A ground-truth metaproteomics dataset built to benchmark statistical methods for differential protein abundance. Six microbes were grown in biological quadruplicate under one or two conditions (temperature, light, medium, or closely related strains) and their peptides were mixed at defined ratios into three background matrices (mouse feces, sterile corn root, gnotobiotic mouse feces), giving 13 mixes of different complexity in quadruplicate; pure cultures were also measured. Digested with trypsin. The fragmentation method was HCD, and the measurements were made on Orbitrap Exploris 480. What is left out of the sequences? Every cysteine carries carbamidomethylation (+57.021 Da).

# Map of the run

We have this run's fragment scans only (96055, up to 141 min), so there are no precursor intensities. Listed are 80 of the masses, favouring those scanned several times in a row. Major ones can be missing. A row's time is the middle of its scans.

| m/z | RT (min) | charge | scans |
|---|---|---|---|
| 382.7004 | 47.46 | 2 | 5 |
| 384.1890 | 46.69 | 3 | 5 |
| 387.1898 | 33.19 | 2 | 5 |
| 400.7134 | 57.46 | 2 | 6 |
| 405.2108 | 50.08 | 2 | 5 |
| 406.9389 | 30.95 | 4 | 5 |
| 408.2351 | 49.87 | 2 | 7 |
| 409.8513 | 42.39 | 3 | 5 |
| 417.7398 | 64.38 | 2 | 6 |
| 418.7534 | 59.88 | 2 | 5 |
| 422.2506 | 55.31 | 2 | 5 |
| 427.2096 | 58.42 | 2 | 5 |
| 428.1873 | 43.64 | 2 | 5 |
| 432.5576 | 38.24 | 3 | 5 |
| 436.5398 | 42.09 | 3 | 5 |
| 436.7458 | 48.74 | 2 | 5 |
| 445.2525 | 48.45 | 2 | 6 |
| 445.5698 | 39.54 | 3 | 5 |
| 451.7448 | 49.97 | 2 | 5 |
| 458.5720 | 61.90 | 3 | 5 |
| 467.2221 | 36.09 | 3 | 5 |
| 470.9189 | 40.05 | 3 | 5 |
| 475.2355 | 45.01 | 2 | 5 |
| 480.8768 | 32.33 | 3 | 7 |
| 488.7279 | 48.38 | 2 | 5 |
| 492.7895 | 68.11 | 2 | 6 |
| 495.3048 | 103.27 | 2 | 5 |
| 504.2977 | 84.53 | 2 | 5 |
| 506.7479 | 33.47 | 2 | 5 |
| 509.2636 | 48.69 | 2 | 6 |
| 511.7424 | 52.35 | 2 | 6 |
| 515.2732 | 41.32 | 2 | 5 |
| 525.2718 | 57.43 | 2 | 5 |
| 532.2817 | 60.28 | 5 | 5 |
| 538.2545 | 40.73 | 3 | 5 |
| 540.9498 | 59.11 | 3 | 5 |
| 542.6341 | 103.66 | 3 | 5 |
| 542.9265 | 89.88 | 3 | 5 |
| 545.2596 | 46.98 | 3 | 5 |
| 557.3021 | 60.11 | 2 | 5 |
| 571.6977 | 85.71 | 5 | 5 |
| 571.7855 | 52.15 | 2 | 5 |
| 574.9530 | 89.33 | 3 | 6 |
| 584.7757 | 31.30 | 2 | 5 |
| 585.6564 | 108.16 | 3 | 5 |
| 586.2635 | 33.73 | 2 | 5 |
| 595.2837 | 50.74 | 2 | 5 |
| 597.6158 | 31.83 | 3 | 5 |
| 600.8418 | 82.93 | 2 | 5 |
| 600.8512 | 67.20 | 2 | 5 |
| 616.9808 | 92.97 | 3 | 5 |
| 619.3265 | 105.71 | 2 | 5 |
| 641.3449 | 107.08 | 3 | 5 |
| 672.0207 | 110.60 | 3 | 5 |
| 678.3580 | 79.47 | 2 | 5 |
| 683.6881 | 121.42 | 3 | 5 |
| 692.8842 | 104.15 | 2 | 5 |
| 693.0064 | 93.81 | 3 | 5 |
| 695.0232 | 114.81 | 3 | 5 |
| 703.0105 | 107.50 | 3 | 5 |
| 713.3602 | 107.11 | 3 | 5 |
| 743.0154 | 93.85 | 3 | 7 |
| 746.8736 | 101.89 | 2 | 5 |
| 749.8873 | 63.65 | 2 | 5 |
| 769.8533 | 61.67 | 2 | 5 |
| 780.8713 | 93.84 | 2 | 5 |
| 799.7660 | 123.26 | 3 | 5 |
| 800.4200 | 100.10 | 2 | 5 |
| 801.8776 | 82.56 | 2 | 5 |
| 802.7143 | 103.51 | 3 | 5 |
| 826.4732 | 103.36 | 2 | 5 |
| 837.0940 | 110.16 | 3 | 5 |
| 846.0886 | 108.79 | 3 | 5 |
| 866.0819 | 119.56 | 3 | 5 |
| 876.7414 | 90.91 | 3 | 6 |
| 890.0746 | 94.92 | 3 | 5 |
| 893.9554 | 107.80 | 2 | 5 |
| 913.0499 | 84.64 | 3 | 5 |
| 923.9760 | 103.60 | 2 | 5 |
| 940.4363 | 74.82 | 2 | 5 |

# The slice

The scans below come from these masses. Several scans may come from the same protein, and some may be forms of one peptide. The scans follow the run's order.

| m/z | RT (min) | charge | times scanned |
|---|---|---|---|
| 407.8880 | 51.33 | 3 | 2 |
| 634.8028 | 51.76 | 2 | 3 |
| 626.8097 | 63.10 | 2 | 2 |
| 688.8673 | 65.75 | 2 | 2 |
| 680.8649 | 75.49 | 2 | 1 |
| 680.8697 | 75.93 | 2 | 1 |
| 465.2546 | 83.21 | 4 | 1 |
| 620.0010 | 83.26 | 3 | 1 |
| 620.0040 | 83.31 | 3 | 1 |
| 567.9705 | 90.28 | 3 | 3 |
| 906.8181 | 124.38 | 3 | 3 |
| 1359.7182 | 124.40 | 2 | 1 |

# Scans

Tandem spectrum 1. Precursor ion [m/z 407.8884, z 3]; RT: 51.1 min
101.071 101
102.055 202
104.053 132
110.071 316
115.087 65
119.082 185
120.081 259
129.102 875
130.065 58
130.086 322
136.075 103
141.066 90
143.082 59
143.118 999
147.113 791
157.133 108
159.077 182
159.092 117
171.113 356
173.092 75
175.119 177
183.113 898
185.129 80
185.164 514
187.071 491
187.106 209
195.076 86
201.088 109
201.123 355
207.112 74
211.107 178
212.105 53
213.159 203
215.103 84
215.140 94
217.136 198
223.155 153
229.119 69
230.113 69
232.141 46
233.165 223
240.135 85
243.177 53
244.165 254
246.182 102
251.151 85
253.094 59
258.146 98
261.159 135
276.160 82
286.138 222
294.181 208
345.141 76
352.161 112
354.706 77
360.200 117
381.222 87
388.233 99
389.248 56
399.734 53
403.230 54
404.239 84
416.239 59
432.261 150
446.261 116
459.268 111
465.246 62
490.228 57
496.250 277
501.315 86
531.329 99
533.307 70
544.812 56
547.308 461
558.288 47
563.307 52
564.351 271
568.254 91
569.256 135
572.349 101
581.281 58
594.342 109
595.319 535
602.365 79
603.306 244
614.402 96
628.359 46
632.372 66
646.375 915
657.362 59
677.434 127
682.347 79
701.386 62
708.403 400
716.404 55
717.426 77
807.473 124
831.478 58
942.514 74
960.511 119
ID: EVGEVLVDHPK (99%)
Protein: aldehyde dehydrogenase (NAD(+)) (pcd, Q1MAH0, Rhizobium johnstonii)
Ions assigned:
y1	147.113
y2	244.165
y3	381.222
y4	496.250
y5	595.319
y6	708.403
y6(2+)	354.706
y7	807.473
y7(2+)	404.239
b2	229.119
b3	286.138
y1-18	129.102
y1-17	130.086
b2-18	211.107
a1	102.055
a2	201.123
a3	258.146
VDH internal	352.161
LVDH internal	465.246
imm. H	110.071
Further peaks fit a co-eluting peptide: TQDVVKEGDKVWVK, 4+, precursor 408.48. Ions: b2 230.113, y2 246.182, b3 345.141, y3 432.261, y4 531.329, y8 960.511

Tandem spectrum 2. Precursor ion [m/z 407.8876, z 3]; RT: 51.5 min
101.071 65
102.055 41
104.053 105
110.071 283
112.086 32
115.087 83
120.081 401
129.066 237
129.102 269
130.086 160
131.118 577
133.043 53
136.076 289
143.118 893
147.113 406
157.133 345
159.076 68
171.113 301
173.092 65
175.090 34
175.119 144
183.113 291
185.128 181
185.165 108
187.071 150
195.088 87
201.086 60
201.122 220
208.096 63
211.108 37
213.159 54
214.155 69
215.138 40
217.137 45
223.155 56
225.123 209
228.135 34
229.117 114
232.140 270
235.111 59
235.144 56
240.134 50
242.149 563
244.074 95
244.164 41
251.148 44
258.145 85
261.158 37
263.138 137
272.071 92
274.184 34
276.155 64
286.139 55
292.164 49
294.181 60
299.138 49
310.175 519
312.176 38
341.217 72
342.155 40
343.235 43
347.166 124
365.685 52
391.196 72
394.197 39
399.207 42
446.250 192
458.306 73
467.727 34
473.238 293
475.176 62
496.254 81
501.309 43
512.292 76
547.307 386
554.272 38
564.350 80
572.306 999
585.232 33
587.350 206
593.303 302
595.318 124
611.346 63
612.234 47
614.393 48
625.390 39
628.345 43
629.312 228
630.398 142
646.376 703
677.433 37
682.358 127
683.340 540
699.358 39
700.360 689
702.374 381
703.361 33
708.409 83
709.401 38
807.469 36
Same precursor as scan 1 and at about the same time. Shared peaks include scan 1's b2, b3, y1, y2, y4, y5, y6 and y7.
ID: EVGEVLVDHPK (90%)
Protein: aldehyde dehydrogenase (NAD(+)) (pcd, Q1MAH0, Rhizobium johnstonii)
Ions assigned:
y1	147.113
y2	244.164
y4	496.254
y5	595.318
y6	708.409
y7	807.469
b2	229.117
b3	286.139
y1-18	129.102
y1-17	130.086
b2-18	211.108
a1	102.055
a2	201.122
a3	258.145
imm. H	110.071

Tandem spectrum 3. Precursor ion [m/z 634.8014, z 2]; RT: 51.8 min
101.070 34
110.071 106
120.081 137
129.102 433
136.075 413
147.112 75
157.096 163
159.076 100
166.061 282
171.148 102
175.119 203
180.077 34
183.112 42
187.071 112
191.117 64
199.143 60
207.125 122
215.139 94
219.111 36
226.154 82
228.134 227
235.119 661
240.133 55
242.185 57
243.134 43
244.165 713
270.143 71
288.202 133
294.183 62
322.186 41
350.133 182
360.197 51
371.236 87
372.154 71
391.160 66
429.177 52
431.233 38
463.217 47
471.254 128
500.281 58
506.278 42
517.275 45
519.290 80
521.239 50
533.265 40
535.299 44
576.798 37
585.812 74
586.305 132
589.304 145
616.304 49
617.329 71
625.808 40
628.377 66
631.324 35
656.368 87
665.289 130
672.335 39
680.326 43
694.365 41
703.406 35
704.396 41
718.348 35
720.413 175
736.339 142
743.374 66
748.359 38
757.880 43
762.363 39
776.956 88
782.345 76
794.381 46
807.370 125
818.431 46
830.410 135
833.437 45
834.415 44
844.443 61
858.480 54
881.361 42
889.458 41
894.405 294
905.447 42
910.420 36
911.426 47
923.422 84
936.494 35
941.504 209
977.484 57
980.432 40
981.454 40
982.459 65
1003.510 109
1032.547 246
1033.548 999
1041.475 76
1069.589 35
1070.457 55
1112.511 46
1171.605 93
ID: GVAFSAM[Oxidation]GTAGQR (90%)
Protein: aldehyde dehydrogenase (NAD(+)) (pcd, Q1MAH0, Rhizobium johnstonii)
Ions assigned:
y1	175.119
y3	360.197
y4	431.233
y6	589.304
y7	736.339
y8	807.370
y9	894.405
y10	1041.475
y10(2+)	521.239
y11	1112.511
b2	157.096
b3	228.134
b6	533.265
y7-64	672.335
y8-64	743.374
y9-64	830.410
b7-64	616.304
a2	129.102
prec-18(2+)	625.808
imm. Q	101.070
imm. F	120.081
Further peaks fit a co-eluting peptide: EIM[Oxidation]GATNPANADEGTIRK, 3+, precursor 635.31. Ions: y1 147.112, b2 243.134, y6 703.406, y7 818.431, y9 1003.510, y11 1171.605

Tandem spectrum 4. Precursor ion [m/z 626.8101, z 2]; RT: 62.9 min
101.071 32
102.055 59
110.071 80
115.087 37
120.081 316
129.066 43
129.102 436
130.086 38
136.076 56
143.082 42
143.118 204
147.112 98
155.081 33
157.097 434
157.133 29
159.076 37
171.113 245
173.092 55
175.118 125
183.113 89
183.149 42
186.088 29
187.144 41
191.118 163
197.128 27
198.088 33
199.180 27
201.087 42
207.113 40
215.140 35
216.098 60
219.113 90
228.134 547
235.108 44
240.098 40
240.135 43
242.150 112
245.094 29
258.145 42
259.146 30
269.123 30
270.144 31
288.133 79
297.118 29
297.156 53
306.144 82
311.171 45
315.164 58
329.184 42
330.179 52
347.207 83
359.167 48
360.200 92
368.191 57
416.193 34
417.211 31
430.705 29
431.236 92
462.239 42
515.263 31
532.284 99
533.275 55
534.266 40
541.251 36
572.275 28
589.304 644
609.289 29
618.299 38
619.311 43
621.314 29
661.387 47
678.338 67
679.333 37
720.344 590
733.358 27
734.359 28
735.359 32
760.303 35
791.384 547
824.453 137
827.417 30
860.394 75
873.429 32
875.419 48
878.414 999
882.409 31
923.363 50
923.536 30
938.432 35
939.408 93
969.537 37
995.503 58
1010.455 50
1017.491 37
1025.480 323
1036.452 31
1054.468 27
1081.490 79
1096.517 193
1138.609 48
Compared with scan 3, the neutral mass is about 15.98 Da lighter. The peaks in common include scan 3's b2, b3, b6, y1, y3, y4 and y6. Shifted by that mass: that scan's y7 to 720.344, y8 to 791.384, y9 to 878.414, y10 to 1025.480, y11 to 1096.517.
ID: GVAFSAMGTAGQR (99%)
Protein: aldehyde dehydrogenase (NAD(+)) (pcd, Q1MAH0, Rhizobium johnstonii)
Ions assigned:
y1	175.118
y3	360.200
y4	431.236
y5	532.284
y6	589.304
y7	720.344
y8	791.384
y9	878.414
y10	1025.480
y11	1096.517
b2	157.097
b3	228.134
b5	462.239
b6	533.275
y6-17	572.275
y9-18(2+)	430.705
b6-18	515.263
a2	129.102
prec-17(2+)	618.299
AG internal	129.066
VA-28 internal	143.118
TA-18 internal	155.081
SA internal	159.076
VA internal	171.113
TA internal	173.092
GQ internal	186.088
AF-28 internal	191.118
FS-28 internal	207.113
AF internal	219.113
FS internal	235.108
AFS-18 internal	288.133
AFS internal	306.144
imm. Q	101.071
imm. F	120.081

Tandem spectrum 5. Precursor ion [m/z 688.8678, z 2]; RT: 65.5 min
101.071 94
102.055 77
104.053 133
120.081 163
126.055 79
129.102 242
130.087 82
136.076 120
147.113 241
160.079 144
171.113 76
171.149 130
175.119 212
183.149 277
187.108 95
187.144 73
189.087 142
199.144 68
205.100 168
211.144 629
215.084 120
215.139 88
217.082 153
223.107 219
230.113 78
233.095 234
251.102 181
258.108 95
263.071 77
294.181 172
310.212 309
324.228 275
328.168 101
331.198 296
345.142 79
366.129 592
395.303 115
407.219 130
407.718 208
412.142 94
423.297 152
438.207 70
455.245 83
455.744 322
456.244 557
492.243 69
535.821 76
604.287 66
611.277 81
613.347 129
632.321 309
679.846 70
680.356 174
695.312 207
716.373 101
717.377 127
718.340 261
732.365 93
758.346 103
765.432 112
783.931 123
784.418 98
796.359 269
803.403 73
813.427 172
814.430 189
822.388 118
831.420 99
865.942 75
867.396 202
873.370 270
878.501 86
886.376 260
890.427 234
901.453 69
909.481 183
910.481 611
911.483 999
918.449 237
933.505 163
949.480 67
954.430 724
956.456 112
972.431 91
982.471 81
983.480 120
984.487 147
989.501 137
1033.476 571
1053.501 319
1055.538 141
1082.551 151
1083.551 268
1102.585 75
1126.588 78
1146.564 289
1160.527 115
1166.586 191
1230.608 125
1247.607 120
ID: IPLVSATGSTAM[Oxidation]GR (99%)
Protein: aldehyde dehydrogenase (NAD(+)) (pcd, Q1MAH0, Rhizobium johnstonii)
Ions assigned:
y1	175.119
y7	695.312
y8	796.359
y9	867.396
y10	954.430
y11	1053.501
y12	1166.586
y13(2+)	632.321
b2	211.144
b3	324.228
b4	423.297
y8-64	732.365
y9-64	803.403
y10-64	890.427
y11-64	989.501
y12-64	1102.585
a2	183.149
a4	395.303
prec-17(2+)	680.356
ATG internal	230.113
PLV internal	310.212
imm. M	104.053
Further peaks fit a co-eluting peptide: SESTVDFYSADR, 2+, precursor 688.80. Ions: b2 217.082, y5 611.277, y6 758.346, y7 873.370, y10 1160.527

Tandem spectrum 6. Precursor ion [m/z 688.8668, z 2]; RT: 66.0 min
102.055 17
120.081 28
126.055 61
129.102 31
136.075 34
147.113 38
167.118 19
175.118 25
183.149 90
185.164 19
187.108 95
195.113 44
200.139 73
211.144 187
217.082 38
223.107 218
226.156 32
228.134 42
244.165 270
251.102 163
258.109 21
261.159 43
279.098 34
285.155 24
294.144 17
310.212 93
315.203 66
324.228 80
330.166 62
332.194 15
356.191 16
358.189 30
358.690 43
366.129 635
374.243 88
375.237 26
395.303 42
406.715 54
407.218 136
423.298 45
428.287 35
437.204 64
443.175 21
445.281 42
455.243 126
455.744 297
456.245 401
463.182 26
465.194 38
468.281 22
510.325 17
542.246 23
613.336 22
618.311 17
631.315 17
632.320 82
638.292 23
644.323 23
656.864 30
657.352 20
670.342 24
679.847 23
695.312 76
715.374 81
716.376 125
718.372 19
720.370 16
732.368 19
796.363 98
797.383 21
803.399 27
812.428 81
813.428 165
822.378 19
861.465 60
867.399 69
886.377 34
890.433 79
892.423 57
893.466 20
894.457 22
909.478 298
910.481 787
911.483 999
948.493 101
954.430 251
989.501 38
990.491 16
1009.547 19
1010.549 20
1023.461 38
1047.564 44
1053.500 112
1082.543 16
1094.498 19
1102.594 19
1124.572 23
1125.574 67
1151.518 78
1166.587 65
The same precursor as scan 5 and at about the same time. Recurring here: that scan's y1, y7, y8, y9, y10, y11, y12 and y13(2+).
ID: IPLVSATGSTAM[Oxidation]GR (90%)
Protein: aldehyde dehydrogenase (NAD(+)) (pcd, Q1MAH0, Rhizobium johnstonii)
Ions assigned:
y1	175.118
y6	638.292
y7	695.312
y8	796.363
y9	867.399
y10	954.430
y11	1053.500
y12	1166.587
y13(2+)	632.320
b2	211.144
b3	324.228
b4	423.298
b5	510.325
y7-64	631.315
y9-64	803.399
y10-64	890.433
y11-64	989.501
a2	183.149
a4	395.303
prec-64(2+)	656.864
Further peaks fit a co-eluting peptide: NLGAMGDAGAITCK, 2+, precursor 689.83. Ions: y1 147.113, b2 228.134, b3 285.155, b4 356.191, y7 720.370, y9 892.423, y10 1023.461, y11 1094.498, y12 1151.518

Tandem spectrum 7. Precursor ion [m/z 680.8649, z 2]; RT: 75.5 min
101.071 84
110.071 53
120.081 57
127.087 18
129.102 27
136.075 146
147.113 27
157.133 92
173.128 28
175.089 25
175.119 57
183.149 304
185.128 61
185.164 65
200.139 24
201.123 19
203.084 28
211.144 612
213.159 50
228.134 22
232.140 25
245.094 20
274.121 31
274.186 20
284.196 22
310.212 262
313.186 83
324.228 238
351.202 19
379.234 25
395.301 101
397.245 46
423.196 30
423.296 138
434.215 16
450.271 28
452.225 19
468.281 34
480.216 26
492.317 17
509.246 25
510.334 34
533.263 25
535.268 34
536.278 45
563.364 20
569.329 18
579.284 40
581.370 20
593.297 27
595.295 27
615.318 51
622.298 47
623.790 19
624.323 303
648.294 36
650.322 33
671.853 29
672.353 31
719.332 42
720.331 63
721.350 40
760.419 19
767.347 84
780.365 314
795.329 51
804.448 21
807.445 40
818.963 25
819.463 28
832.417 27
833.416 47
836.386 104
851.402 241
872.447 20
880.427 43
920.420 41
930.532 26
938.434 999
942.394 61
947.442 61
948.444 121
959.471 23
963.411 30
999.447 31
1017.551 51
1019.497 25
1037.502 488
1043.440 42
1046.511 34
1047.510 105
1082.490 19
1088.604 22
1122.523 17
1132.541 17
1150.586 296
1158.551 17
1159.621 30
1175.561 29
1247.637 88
Compared with scan 6, the neutral mass is about 16.00 Da lighter. Shared peaks include scan 6's b2, b3, b4 and y1. Moved by the same mass: scan 6's y6 to 622.298, y8 to 780.365, y9 to 851.402, y10 to 938.434, y11 to 1037.502.
ID: IPLVSATGSTAMGR (99%)
Protein: aldehyde dehydrogenase (NAD(+)) (pcd, Q1MAH0, Rhizobium johnstonii)
Ions assigned:
y1	175.119
y2	232.140
y4	434.215
y5	535.268
y6	622.298
y8	780.365
y9	851.402
y10	938.434
y11	1037.502
y12	1150.586
y13	1247.637
y13(2+)	624.323
b2	211.144
b3	324.228
b4	423.296
b6	581.370
y10-18	920.420
y11-18	1019.497
y13-18(2+)	615.318
b5-18	492.317
a2	183.149
a4	395.301
prec-18(2+)	671.853
prec-17(2+)	672.353
AM-28 internal	175.089
LV-28 internal	185.164
AM internal	203.084
LV internal	213.159
PLV internal	310.212
PLVS internal	397.245
PLVSA internal	468.281
PLVSAT internal	569.329
Further peaks fit a co-eluting peptide: HGDLIGGADYTFDCTGNTK, 3+, precursor 681.30. Ions: y1 147.113, b4 423.196, b5 536.278, b7 650.322, y7 795.329, b9 836.386, y8 942.394, b10 999.447, y9 1043.440

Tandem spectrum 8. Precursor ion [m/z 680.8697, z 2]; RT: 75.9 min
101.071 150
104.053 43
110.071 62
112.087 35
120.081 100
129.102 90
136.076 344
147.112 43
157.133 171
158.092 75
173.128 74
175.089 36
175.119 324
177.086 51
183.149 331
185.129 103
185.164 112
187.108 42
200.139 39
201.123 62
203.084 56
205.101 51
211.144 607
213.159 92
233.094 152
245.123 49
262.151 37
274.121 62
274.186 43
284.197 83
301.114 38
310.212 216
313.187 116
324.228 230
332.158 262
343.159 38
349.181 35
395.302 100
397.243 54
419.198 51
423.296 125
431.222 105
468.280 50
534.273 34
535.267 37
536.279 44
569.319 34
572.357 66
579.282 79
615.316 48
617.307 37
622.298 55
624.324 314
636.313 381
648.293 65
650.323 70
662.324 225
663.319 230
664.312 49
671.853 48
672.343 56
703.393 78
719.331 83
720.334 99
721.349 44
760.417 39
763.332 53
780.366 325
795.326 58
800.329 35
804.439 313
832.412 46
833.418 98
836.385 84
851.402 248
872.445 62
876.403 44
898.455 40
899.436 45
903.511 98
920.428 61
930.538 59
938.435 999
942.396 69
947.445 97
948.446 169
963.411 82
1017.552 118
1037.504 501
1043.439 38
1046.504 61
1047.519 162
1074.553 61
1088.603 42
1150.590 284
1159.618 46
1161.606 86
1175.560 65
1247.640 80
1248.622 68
The same precursor as scan 7 and at about the same time. Recurring here: that scan's y6, y8, y9, y10, y11, y12, y13 and y13(2+).
ID: IPLVSATGSTAMGR (99%)
Protein: aldehyde dehydrogenase (NAD(+)) (pcd, Q1MAH0, Rhizobium johnstonii)
Ions assigned:
y1	175.119
y5	535.267
y6	622.298
y8	780.366
y9	851.402
y10	938.435
y11	1037.504
y12	1150.590
y13	1247.640
y13(2+)	624.324
b2	211.144
b3	324.228
b4	423.296
y1-17	158.092
y10-18	920.428
y13-18(2+)	615.316
a2	183.149
a4	395.302
AM-28 internal	175.089
LV-28 internal	185.164
VS internal	187.108
AM internal	203.084
LV internal	213.159
PLV internal	310.212
PLVS internal	397.243
PLVSA internal	468.280
imm. M	104.053
imm. R-17	112.087
Further peaks fit a co-eluting peptide: AIQVDLADADATR, 2+, precursor 679.85. Ions: b2 185.129, b3 313.187, y6 648.293, y7 719.331, y8 832.412, y9 947.445, y10 1046.504

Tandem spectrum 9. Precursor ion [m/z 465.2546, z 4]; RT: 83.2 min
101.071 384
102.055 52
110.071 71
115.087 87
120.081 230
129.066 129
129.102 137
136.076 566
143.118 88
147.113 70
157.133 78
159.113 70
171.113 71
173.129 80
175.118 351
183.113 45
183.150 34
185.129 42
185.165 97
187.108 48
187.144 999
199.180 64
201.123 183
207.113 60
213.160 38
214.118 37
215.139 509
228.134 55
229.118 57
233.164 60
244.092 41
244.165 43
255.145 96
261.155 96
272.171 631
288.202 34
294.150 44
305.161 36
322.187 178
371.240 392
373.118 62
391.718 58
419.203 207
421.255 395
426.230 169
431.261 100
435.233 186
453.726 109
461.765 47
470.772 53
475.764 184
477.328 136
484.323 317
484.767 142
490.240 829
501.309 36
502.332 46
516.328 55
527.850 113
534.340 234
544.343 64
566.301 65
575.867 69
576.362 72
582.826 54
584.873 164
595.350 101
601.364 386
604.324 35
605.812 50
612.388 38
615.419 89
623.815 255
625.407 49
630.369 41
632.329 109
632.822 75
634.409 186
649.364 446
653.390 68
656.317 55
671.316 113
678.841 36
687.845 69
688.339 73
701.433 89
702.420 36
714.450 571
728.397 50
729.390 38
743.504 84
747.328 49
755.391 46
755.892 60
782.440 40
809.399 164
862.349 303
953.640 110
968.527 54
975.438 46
ID: RLFVHESVYDQLVPR (99%)
Protein: aldehyde dehydrogenase (NAD(+)) (pcd, Q1MAH0, Rhizobium johnstonii)
Ions assigned:
y1	175.118
y2	272.171
y3	371.240
y4	484.323
b4	516.328
b5	653.390
b6(2+)	391.718
b7(2+)	435.233
b8	968.527
b8(2+)	484.767
b9(2+)	566.301
b10(2+)	623.815
b11(2+)	687.845
y2-17	255.145
y5-17	595.350
b7-18(2+)	426.230
b8-18(2+)	475.764
b11-18(2+)	678.841
imm. Q	101.071
imm. E	102.055
imm. H	110.071
imm. F	120.081
imm. Y	136.076
Further peaks fit a co-eluting peptide: RFDAPCDLVFR, 3+, precursor 465.90. Ions: y2 322.187, b3 419.203, y3 421.255, b4 490.240, y4 534.340, y5 649.364, y6 809.399, b7 862.349, b8 975.438

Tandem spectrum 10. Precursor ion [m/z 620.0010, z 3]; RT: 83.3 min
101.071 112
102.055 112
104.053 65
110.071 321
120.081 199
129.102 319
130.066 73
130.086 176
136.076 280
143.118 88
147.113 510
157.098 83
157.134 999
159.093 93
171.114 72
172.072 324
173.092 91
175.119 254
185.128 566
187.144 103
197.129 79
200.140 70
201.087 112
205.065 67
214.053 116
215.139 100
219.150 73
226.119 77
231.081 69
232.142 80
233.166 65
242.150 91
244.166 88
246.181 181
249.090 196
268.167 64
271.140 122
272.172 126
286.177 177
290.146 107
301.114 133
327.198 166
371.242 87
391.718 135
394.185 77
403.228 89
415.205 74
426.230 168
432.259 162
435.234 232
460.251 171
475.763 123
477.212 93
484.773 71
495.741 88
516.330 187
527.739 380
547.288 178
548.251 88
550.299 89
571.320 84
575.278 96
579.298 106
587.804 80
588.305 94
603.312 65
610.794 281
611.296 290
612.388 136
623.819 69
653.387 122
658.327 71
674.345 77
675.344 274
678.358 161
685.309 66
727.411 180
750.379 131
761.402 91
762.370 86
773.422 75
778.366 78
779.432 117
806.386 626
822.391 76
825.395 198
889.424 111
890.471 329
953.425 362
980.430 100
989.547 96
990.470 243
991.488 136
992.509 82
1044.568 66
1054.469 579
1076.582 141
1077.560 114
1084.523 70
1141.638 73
Same neutral mass as scan 9, in a different charge state and at about the same time. Recurring here: scan 9's b5, b6(2+), b7(2+), b8(2+), b10(2+), y1, y2 and y3.
ID: RLFVHESVYDQLVPR (99%)
Protein: aldehyde dehydrogenase (NAD(+)) (pcd, Q1MAH0, Rhizobium johnstonii)
Ions assigned:
y1	175.119
y2	272.172
y3	371.242
y5	612.388
y6	727.411
y7	890.471
y8	989.547
y9	1076.582
y10(2+)	603.312
b4	516.330
b5	653.387
b5(2+)	327.198
b6(2+)	391.718
b7(2+)	435.234
b8(2+)	484.773
b10(2+)	623.819
b7-18(2+)	426.230
b8-18(2+)	475.763
imm. Q	101.071
imm. E	102.055
imm. H	110.071
imm. F	120.081
imm. Y	136.076
Further peaks fit a co-eluting peptide: ALTM[Oxidation]MQDWVK, 2+, precursor 619.80. Ions: y1 147.113, b2 185.128, y2 246.181, b3 286.177, y3 432.259, y4 547.288, y5 675.344, y6 806.386, y7 953.425, y8 1054.469

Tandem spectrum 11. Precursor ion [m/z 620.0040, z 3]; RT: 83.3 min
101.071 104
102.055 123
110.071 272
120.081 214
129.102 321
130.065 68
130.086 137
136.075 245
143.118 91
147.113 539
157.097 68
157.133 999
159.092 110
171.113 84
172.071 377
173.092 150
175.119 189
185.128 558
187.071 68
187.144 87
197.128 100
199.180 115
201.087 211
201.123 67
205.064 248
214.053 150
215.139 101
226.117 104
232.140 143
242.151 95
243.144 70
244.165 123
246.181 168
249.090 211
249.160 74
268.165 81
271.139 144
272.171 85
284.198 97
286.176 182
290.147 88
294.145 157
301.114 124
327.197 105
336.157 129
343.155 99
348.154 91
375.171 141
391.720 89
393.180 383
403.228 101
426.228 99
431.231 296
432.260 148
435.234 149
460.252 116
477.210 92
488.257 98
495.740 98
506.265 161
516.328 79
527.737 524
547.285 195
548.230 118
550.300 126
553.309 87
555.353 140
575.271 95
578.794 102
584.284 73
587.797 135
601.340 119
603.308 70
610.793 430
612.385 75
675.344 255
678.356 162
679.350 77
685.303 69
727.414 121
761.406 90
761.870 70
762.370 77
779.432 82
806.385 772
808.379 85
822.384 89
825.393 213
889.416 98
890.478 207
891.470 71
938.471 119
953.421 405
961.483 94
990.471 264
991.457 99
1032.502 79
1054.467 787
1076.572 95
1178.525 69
The same neutral mass as scan 9, in a different charge state and at about the same time. Recurring here: scan 9's b4, b6(2+), b7(2+), y1 and y2.
ID: RLFVHESVYDQLVPR (90%)
Protein: aldehyde dehydrogenase (NAD(+)) (pcd, Q1MAH0, Rhizobium johnstonii)
Ions assigned:
y1	175.119
y2	272.171
y5	612.385
y6	727.414
y7	890.478
y9	1076.572
y10(2+)	603.308
b4	516.328
b5(2+)	327.197
b6(2+)	391.720
b7(2+)	435.234
b7-18(2+)	426.228
imm. Q	101.071
imm. E	102.055
imm. H	110.071
imm. F	120.081
imm. Y	136.075
Further peaks fit a co-eluting peptide: ALTM[Oxidation]MQDWVK, 2+, precursor 619.80. Ions: y1 147.113, b2 185.128, y2 246.181, b3 286.176, y3 432.260, y4 547.285, y5 675.344, y6 806.385, y7 953.421, y8 1054.467

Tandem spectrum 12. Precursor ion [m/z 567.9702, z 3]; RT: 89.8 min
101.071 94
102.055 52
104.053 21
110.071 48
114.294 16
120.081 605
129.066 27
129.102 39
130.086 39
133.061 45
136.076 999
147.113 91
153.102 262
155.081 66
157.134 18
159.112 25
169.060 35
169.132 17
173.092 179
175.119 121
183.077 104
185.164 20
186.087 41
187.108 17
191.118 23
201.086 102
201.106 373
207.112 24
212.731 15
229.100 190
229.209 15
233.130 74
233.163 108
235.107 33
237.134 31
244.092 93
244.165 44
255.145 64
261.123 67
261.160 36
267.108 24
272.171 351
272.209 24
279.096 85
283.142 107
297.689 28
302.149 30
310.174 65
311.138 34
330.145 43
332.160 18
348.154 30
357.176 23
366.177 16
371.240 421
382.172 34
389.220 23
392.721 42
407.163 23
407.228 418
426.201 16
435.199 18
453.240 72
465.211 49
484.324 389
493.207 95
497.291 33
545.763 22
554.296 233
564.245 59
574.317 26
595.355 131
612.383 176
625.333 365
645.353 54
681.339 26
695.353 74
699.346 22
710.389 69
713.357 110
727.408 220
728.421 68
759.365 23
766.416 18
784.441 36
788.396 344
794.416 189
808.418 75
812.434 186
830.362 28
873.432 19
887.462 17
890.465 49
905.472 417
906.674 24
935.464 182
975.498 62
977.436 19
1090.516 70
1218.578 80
Against scan 10, the neutral mass is about 156.09 Da lighter. Recurring here: scan 10's y1, y2, y3, y5, y6 and y7. Moved by the same mass, divided by the ion's charge: scan 10's b5 to 497.291 (b4 here), b10(2+) to 545.763 (b9(2+) here).
ID: LFVHESVYDQLVPR (99%)
Protein: aldehyde dehydrogenase (NAD(+)) (pcd, Q1MAH0, Rhizobium johnstonii)
Ions assigned:
y1	175.119
y2	272.171
y3	371.240
y4	484.324
y5	612.383
y6	727.408
y7	890.465
b2	261.160
b4	497.291
b6	713.357
b7	812.434
b8	975.498
b9	1090.516
b9(2+)	545.763
b10	1218.578
y2-17	255.145
y5-17	595.355
y6-17	710.389
b6-18	695.353
b7-18	794.416
a2	233.163
SV-28 internal	159.112
SV internal	187.108
VH internal	237.134
DQ internal	244.092
HE internal	267.108
YD internal	279.096
DQL internal	357.176
VHE internal	366.177
imm. Q	101.071
imm. E	102.055
imm. H	110.071
imm. F	120.081
imm. Y	136.076
Further peaks fit a co-eluting peptide: EAFYAFPYK, 2+, precursor 568.28. Ions: y1 147.113, b2 201.086, y2 310.174, b3 348.154, y3 407.228, y4 554.296, y5 625.333, y6 788.396, y7 935.464

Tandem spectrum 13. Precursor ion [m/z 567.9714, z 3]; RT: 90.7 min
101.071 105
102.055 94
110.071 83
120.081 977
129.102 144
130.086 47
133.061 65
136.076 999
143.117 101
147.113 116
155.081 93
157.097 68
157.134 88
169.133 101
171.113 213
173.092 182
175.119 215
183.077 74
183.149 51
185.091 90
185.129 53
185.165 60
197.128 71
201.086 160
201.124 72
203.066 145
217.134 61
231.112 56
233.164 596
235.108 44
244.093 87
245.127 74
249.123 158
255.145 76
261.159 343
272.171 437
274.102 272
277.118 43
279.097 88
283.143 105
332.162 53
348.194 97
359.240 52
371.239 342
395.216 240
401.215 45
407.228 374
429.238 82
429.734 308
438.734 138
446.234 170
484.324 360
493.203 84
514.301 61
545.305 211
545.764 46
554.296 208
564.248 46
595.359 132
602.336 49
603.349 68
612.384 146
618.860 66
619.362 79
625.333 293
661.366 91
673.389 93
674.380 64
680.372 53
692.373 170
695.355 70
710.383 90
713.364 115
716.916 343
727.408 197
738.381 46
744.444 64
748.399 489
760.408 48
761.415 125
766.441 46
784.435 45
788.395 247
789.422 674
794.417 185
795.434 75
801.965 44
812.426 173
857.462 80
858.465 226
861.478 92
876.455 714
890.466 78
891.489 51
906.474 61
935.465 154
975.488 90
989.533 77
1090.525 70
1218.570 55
The same precursor as scan 12. Shared peaks include scan 12's b10, y1, y2, y3, y4, y5, y6 and y7.
ID: LFVHESVYDQLVPR (99%)
Protein: aldehyde dehydrogenase (NAD(+)) (pcd, Q1MAH0, Rhizobium johnstonii)
Ions assigned:
y1	175.119
y2	272.171
y3	371.239
y4	484.324
y5	612.384
y6	727.408
y7	890.466
y8	989.533
b2	261.159
b6	713.364
b7	812.426
b8	975.488
b9	1090.525
b9(2+)	545.764
b10	1218.570
y2-17	255.145
y5-17	595.359
y6-17	710.383
b6-18	695.355
b7-18	794.417
a2	233.164
a7	784.435
imm. Q	101.071
imm. E	102.055
imm. H	110.071
imm. F	120.081
imm. Y	136.076
Further peaks fit a co-eluting peptide: EAFYAFPYK, 2+, precursor 568.28. Ions: y1 147.113, b2 201.086, y3 407.228, y4 554.296, y5 625.333, y6 788.395, y7 935.465

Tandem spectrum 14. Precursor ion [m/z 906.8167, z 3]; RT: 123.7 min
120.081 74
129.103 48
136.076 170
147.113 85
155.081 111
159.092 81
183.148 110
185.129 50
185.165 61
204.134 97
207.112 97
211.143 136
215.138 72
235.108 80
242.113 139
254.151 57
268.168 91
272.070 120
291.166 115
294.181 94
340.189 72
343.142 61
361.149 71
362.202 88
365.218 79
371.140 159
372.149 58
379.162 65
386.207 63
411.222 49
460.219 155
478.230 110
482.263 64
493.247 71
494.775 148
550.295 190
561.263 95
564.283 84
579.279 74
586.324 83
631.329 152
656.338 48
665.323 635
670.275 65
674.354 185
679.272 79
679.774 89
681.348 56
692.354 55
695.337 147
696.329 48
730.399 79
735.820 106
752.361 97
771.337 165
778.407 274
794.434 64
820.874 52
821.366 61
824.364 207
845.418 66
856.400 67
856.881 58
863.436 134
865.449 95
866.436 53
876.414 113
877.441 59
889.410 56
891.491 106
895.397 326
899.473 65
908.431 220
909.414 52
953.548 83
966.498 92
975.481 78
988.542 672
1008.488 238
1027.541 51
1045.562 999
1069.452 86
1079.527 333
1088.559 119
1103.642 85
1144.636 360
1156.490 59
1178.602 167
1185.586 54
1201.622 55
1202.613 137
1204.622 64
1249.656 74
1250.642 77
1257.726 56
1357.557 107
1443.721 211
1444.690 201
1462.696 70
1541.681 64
ID: AYGSVTIGNPLETGTLVGPLIDGQAFK (99%)
Protein: aldehyde dehydrogenase (NAD(+)) (pcd, Q1MAH0, Rhizobium johnstonii)
Ions assigned:
y1	147.113
y2	294.181
y3	365.218
y5	550.295
y6	665.323
y7	778.407
y8	891.491
y9	988.542
y9(2+)	494.775
y10	1045.562
y11	1144.636
y12	1257.726
b2	235.108
b4	379.162
b5	478.230
b6	579.279
b7	692.354
b9	863.436
b12	1202.613
y1-18	129.103
y10-18	1027.541
b4-18	361.149
b5-18	460.219
b6-18	561.263
b7-18	674.354
b9-18	845.418
b12-17	1185.586
b15-18	1443.721
b15-17	1444.690
a2	207.112
GP internal	155.081
PL-28 internal	183.148
PL internal	211.143
TI internal	215.138
VGP internal	254.151
DGQA internal	372.149
imm. F	120.081
imm. Y	136.076

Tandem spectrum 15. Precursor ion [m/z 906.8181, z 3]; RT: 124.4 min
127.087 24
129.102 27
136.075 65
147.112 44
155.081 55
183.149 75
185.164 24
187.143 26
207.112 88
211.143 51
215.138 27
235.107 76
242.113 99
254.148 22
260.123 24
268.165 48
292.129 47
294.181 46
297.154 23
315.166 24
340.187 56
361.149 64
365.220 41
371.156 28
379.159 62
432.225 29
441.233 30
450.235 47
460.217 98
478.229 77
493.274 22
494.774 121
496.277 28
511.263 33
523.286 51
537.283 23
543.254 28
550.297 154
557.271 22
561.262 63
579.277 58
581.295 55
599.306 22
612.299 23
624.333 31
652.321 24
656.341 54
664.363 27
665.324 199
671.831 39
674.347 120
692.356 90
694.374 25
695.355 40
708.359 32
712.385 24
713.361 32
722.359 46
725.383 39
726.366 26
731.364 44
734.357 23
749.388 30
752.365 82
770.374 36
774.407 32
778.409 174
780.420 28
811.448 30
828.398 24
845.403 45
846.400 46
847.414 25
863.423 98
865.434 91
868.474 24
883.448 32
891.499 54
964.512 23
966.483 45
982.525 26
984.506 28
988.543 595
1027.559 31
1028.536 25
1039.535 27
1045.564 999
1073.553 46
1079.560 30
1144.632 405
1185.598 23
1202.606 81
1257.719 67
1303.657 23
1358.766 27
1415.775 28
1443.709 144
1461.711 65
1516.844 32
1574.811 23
Same precursor as scan 14. Recurring here: that scan's y6, y7, y8, y9, y9(2+), y10, y11 and y12.
ID: AYGSVTIGNPLETGTLVGPLIDGQAFK (99%)
Protein: aldehyde dehydrogenase (NAD(+)) (pcd, Q1MAH0, Rhizobium johnstonii)
Ions assigned:
y1	147.112
y2	294.181
y3	365.220
y4	493.274
y5	550.297
y6	665.324
y7	778.409
y8	891.499
y9	988.543
y9(2+)	494.774
y10	1045.564
y10(2+)	523.286
y11	1144.632
y12	1257.719
y13	1358.766
y14	1415.775
y15	1516.844
b2	235.107
b3	292.129
b4	379.159
b5	478.229
b6	579.277
b7	692.356
b8	749.388
b9	863.423
b11	1073.553
b12	1202.606
b13	1303.657
b15	1461.711
b16	1574.811
y1-18	129.102
y10-18	1027.559
y10-17	1028.536
b4-18	361.149
b5-18	460.217
b6-18	561.262
b7-18	674.347
b8-18	731.364
b9-18	845.403
b9-17	846.400
b15-18	1443.709
a2	207.112
a5	450.235
a7	664.363
GP-28 internal	127.087
GP internal	155.081
PL-28 internal	183.149
TI-28 internal	187.143
PL internal	211.143
TI internal	215.138
TGT-18 internal	242.113
VGP internal	254.148
TGT internal	260.123
GPL internal	268.165
PLE internal	340.187
PLET internal	441.233
PLIDG internal	496.277
PLETGT internal	599.306
PLIDGQ internal	624.333
imm. Y	136.075

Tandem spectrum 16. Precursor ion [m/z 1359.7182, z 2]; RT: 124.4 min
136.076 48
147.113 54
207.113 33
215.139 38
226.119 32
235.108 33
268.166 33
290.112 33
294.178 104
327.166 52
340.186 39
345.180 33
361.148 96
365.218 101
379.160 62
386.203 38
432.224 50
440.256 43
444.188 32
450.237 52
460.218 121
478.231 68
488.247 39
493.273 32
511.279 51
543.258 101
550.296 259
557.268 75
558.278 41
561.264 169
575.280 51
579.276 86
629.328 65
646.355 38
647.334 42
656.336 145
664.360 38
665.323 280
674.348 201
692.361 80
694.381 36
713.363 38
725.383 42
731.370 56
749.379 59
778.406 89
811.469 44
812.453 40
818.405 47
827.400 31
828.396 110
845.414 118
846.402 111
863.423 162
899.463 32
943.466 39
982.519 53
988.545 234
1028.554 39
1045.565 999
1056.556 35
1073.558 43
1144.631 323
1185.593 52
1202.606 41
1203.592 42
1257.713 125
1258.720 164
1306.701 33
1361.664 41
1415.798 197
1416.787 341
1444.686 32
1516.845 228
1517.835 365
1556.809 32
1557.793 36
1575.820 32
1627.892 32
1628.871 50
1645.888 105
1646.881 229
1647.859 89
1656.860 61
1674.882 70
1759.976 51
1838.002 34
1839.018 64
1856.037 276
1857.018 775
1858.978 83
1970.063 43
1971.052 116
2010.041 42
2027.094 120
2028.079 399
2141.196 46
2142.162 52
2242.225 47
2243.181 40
Same neutral mass as scan 14, at another charge. Recurring here: that scan's y3, y5, y6, y7, y9, y10, y11 and y12.
ID: AYGSVTIGNPLETGTLVGPLIDGQAFK (99%)
Protein: aldehyde dehydrogenase (NAD(+)) (pcd, Q1MAH0, Rhizobium johnstonii)
Ions assigned:
y1	147.113
y2	294.178
y3	365.218
y4	493.273
y5	550.296
y6	665.323
y7	778.406
y9	988.545
y10	1045.565
y11	1144.631
y12	1257.713
y14	1415.798
y15	1516.845
y16	1645.888
y18	1856.037
y19	1970.063
y20	2027.094
b2	235.108
b4	379.160
b5	478.231
b6	579.276
b7	692.361
b8	749.379
b9	863.423
b11	1073.558
b12	1202.606
y10-17	1028.554
y16-18	1627.892
y16-17	1628.871
y18-18	1838.002
y18-17	1839.018
y20-17	2010.041
b4-18	361.148
b5-18	460.218
b6-18	561.264
b7-18	674.348
b8-18	731.370
b9-18	845.414
b9-17	846.402
b10-17	943.466
b12-17	1185.593
b15-17	1444.686
b16-18	1556.809
b16-17	1557.793
b17-17	1656.860
a2	207.113
a5	450.237
a7	664.360
TI internal	215.139
GPL internal	268.166
PLE internal	340.186
TIGN internal	386.203
imm. Y	136.076
y12 13C	1258.720

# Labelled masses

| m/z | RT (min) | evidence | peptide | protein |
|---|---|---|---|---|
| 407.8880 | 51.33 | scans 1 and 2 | EVGEVLVDHPK | pcd |
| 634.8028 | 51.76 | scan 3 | GVAFSAM[Oxidation]GTAGQR | pcd |
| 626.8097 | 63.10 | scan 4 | GVAFSAMGTAGQR | pcd |
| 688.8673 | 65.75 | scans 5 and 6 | IPLVSATGSTAM[Oxidation]GR | pcd |
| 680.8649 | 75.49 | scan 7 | IPLVSATGSTAMGR | pcd |
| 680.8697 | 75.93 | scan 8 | IPLVSATGSTAMGR | pcd |
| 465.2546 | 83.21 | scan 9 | RLFVHESVYDQLVPR | pcd |
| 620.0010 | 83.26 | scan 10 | RLFVHESVYDQLVPR | pcd |
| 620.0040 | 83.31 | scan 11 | RLFVHESVYDQLVPR | pcd |
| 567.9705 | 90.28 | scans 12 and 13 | LFVHESVYDQLVPR | pcd |
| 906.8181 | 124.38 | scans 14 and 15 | AYGSVTIGNPLETGTLVGPLIDGQAFK | pcd |
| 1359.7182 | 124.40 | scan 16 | AYGSVTIGNPLETGTLVGPLIDGQAFK | pcd |

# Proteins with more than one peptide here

- Scans 1, 2, 3, 4, 5, 6, 7, 8, 9, 10, 11, 12, 13, 14, 15 and 16: 6 peptides of aldehyde dehydrogenase (NAD(+)) (pcd, Q1MAH0, Rhizobium johnstonii). These scans cover residues 226-250, 287-299, 305-319 and 323-349 of its 512 residues.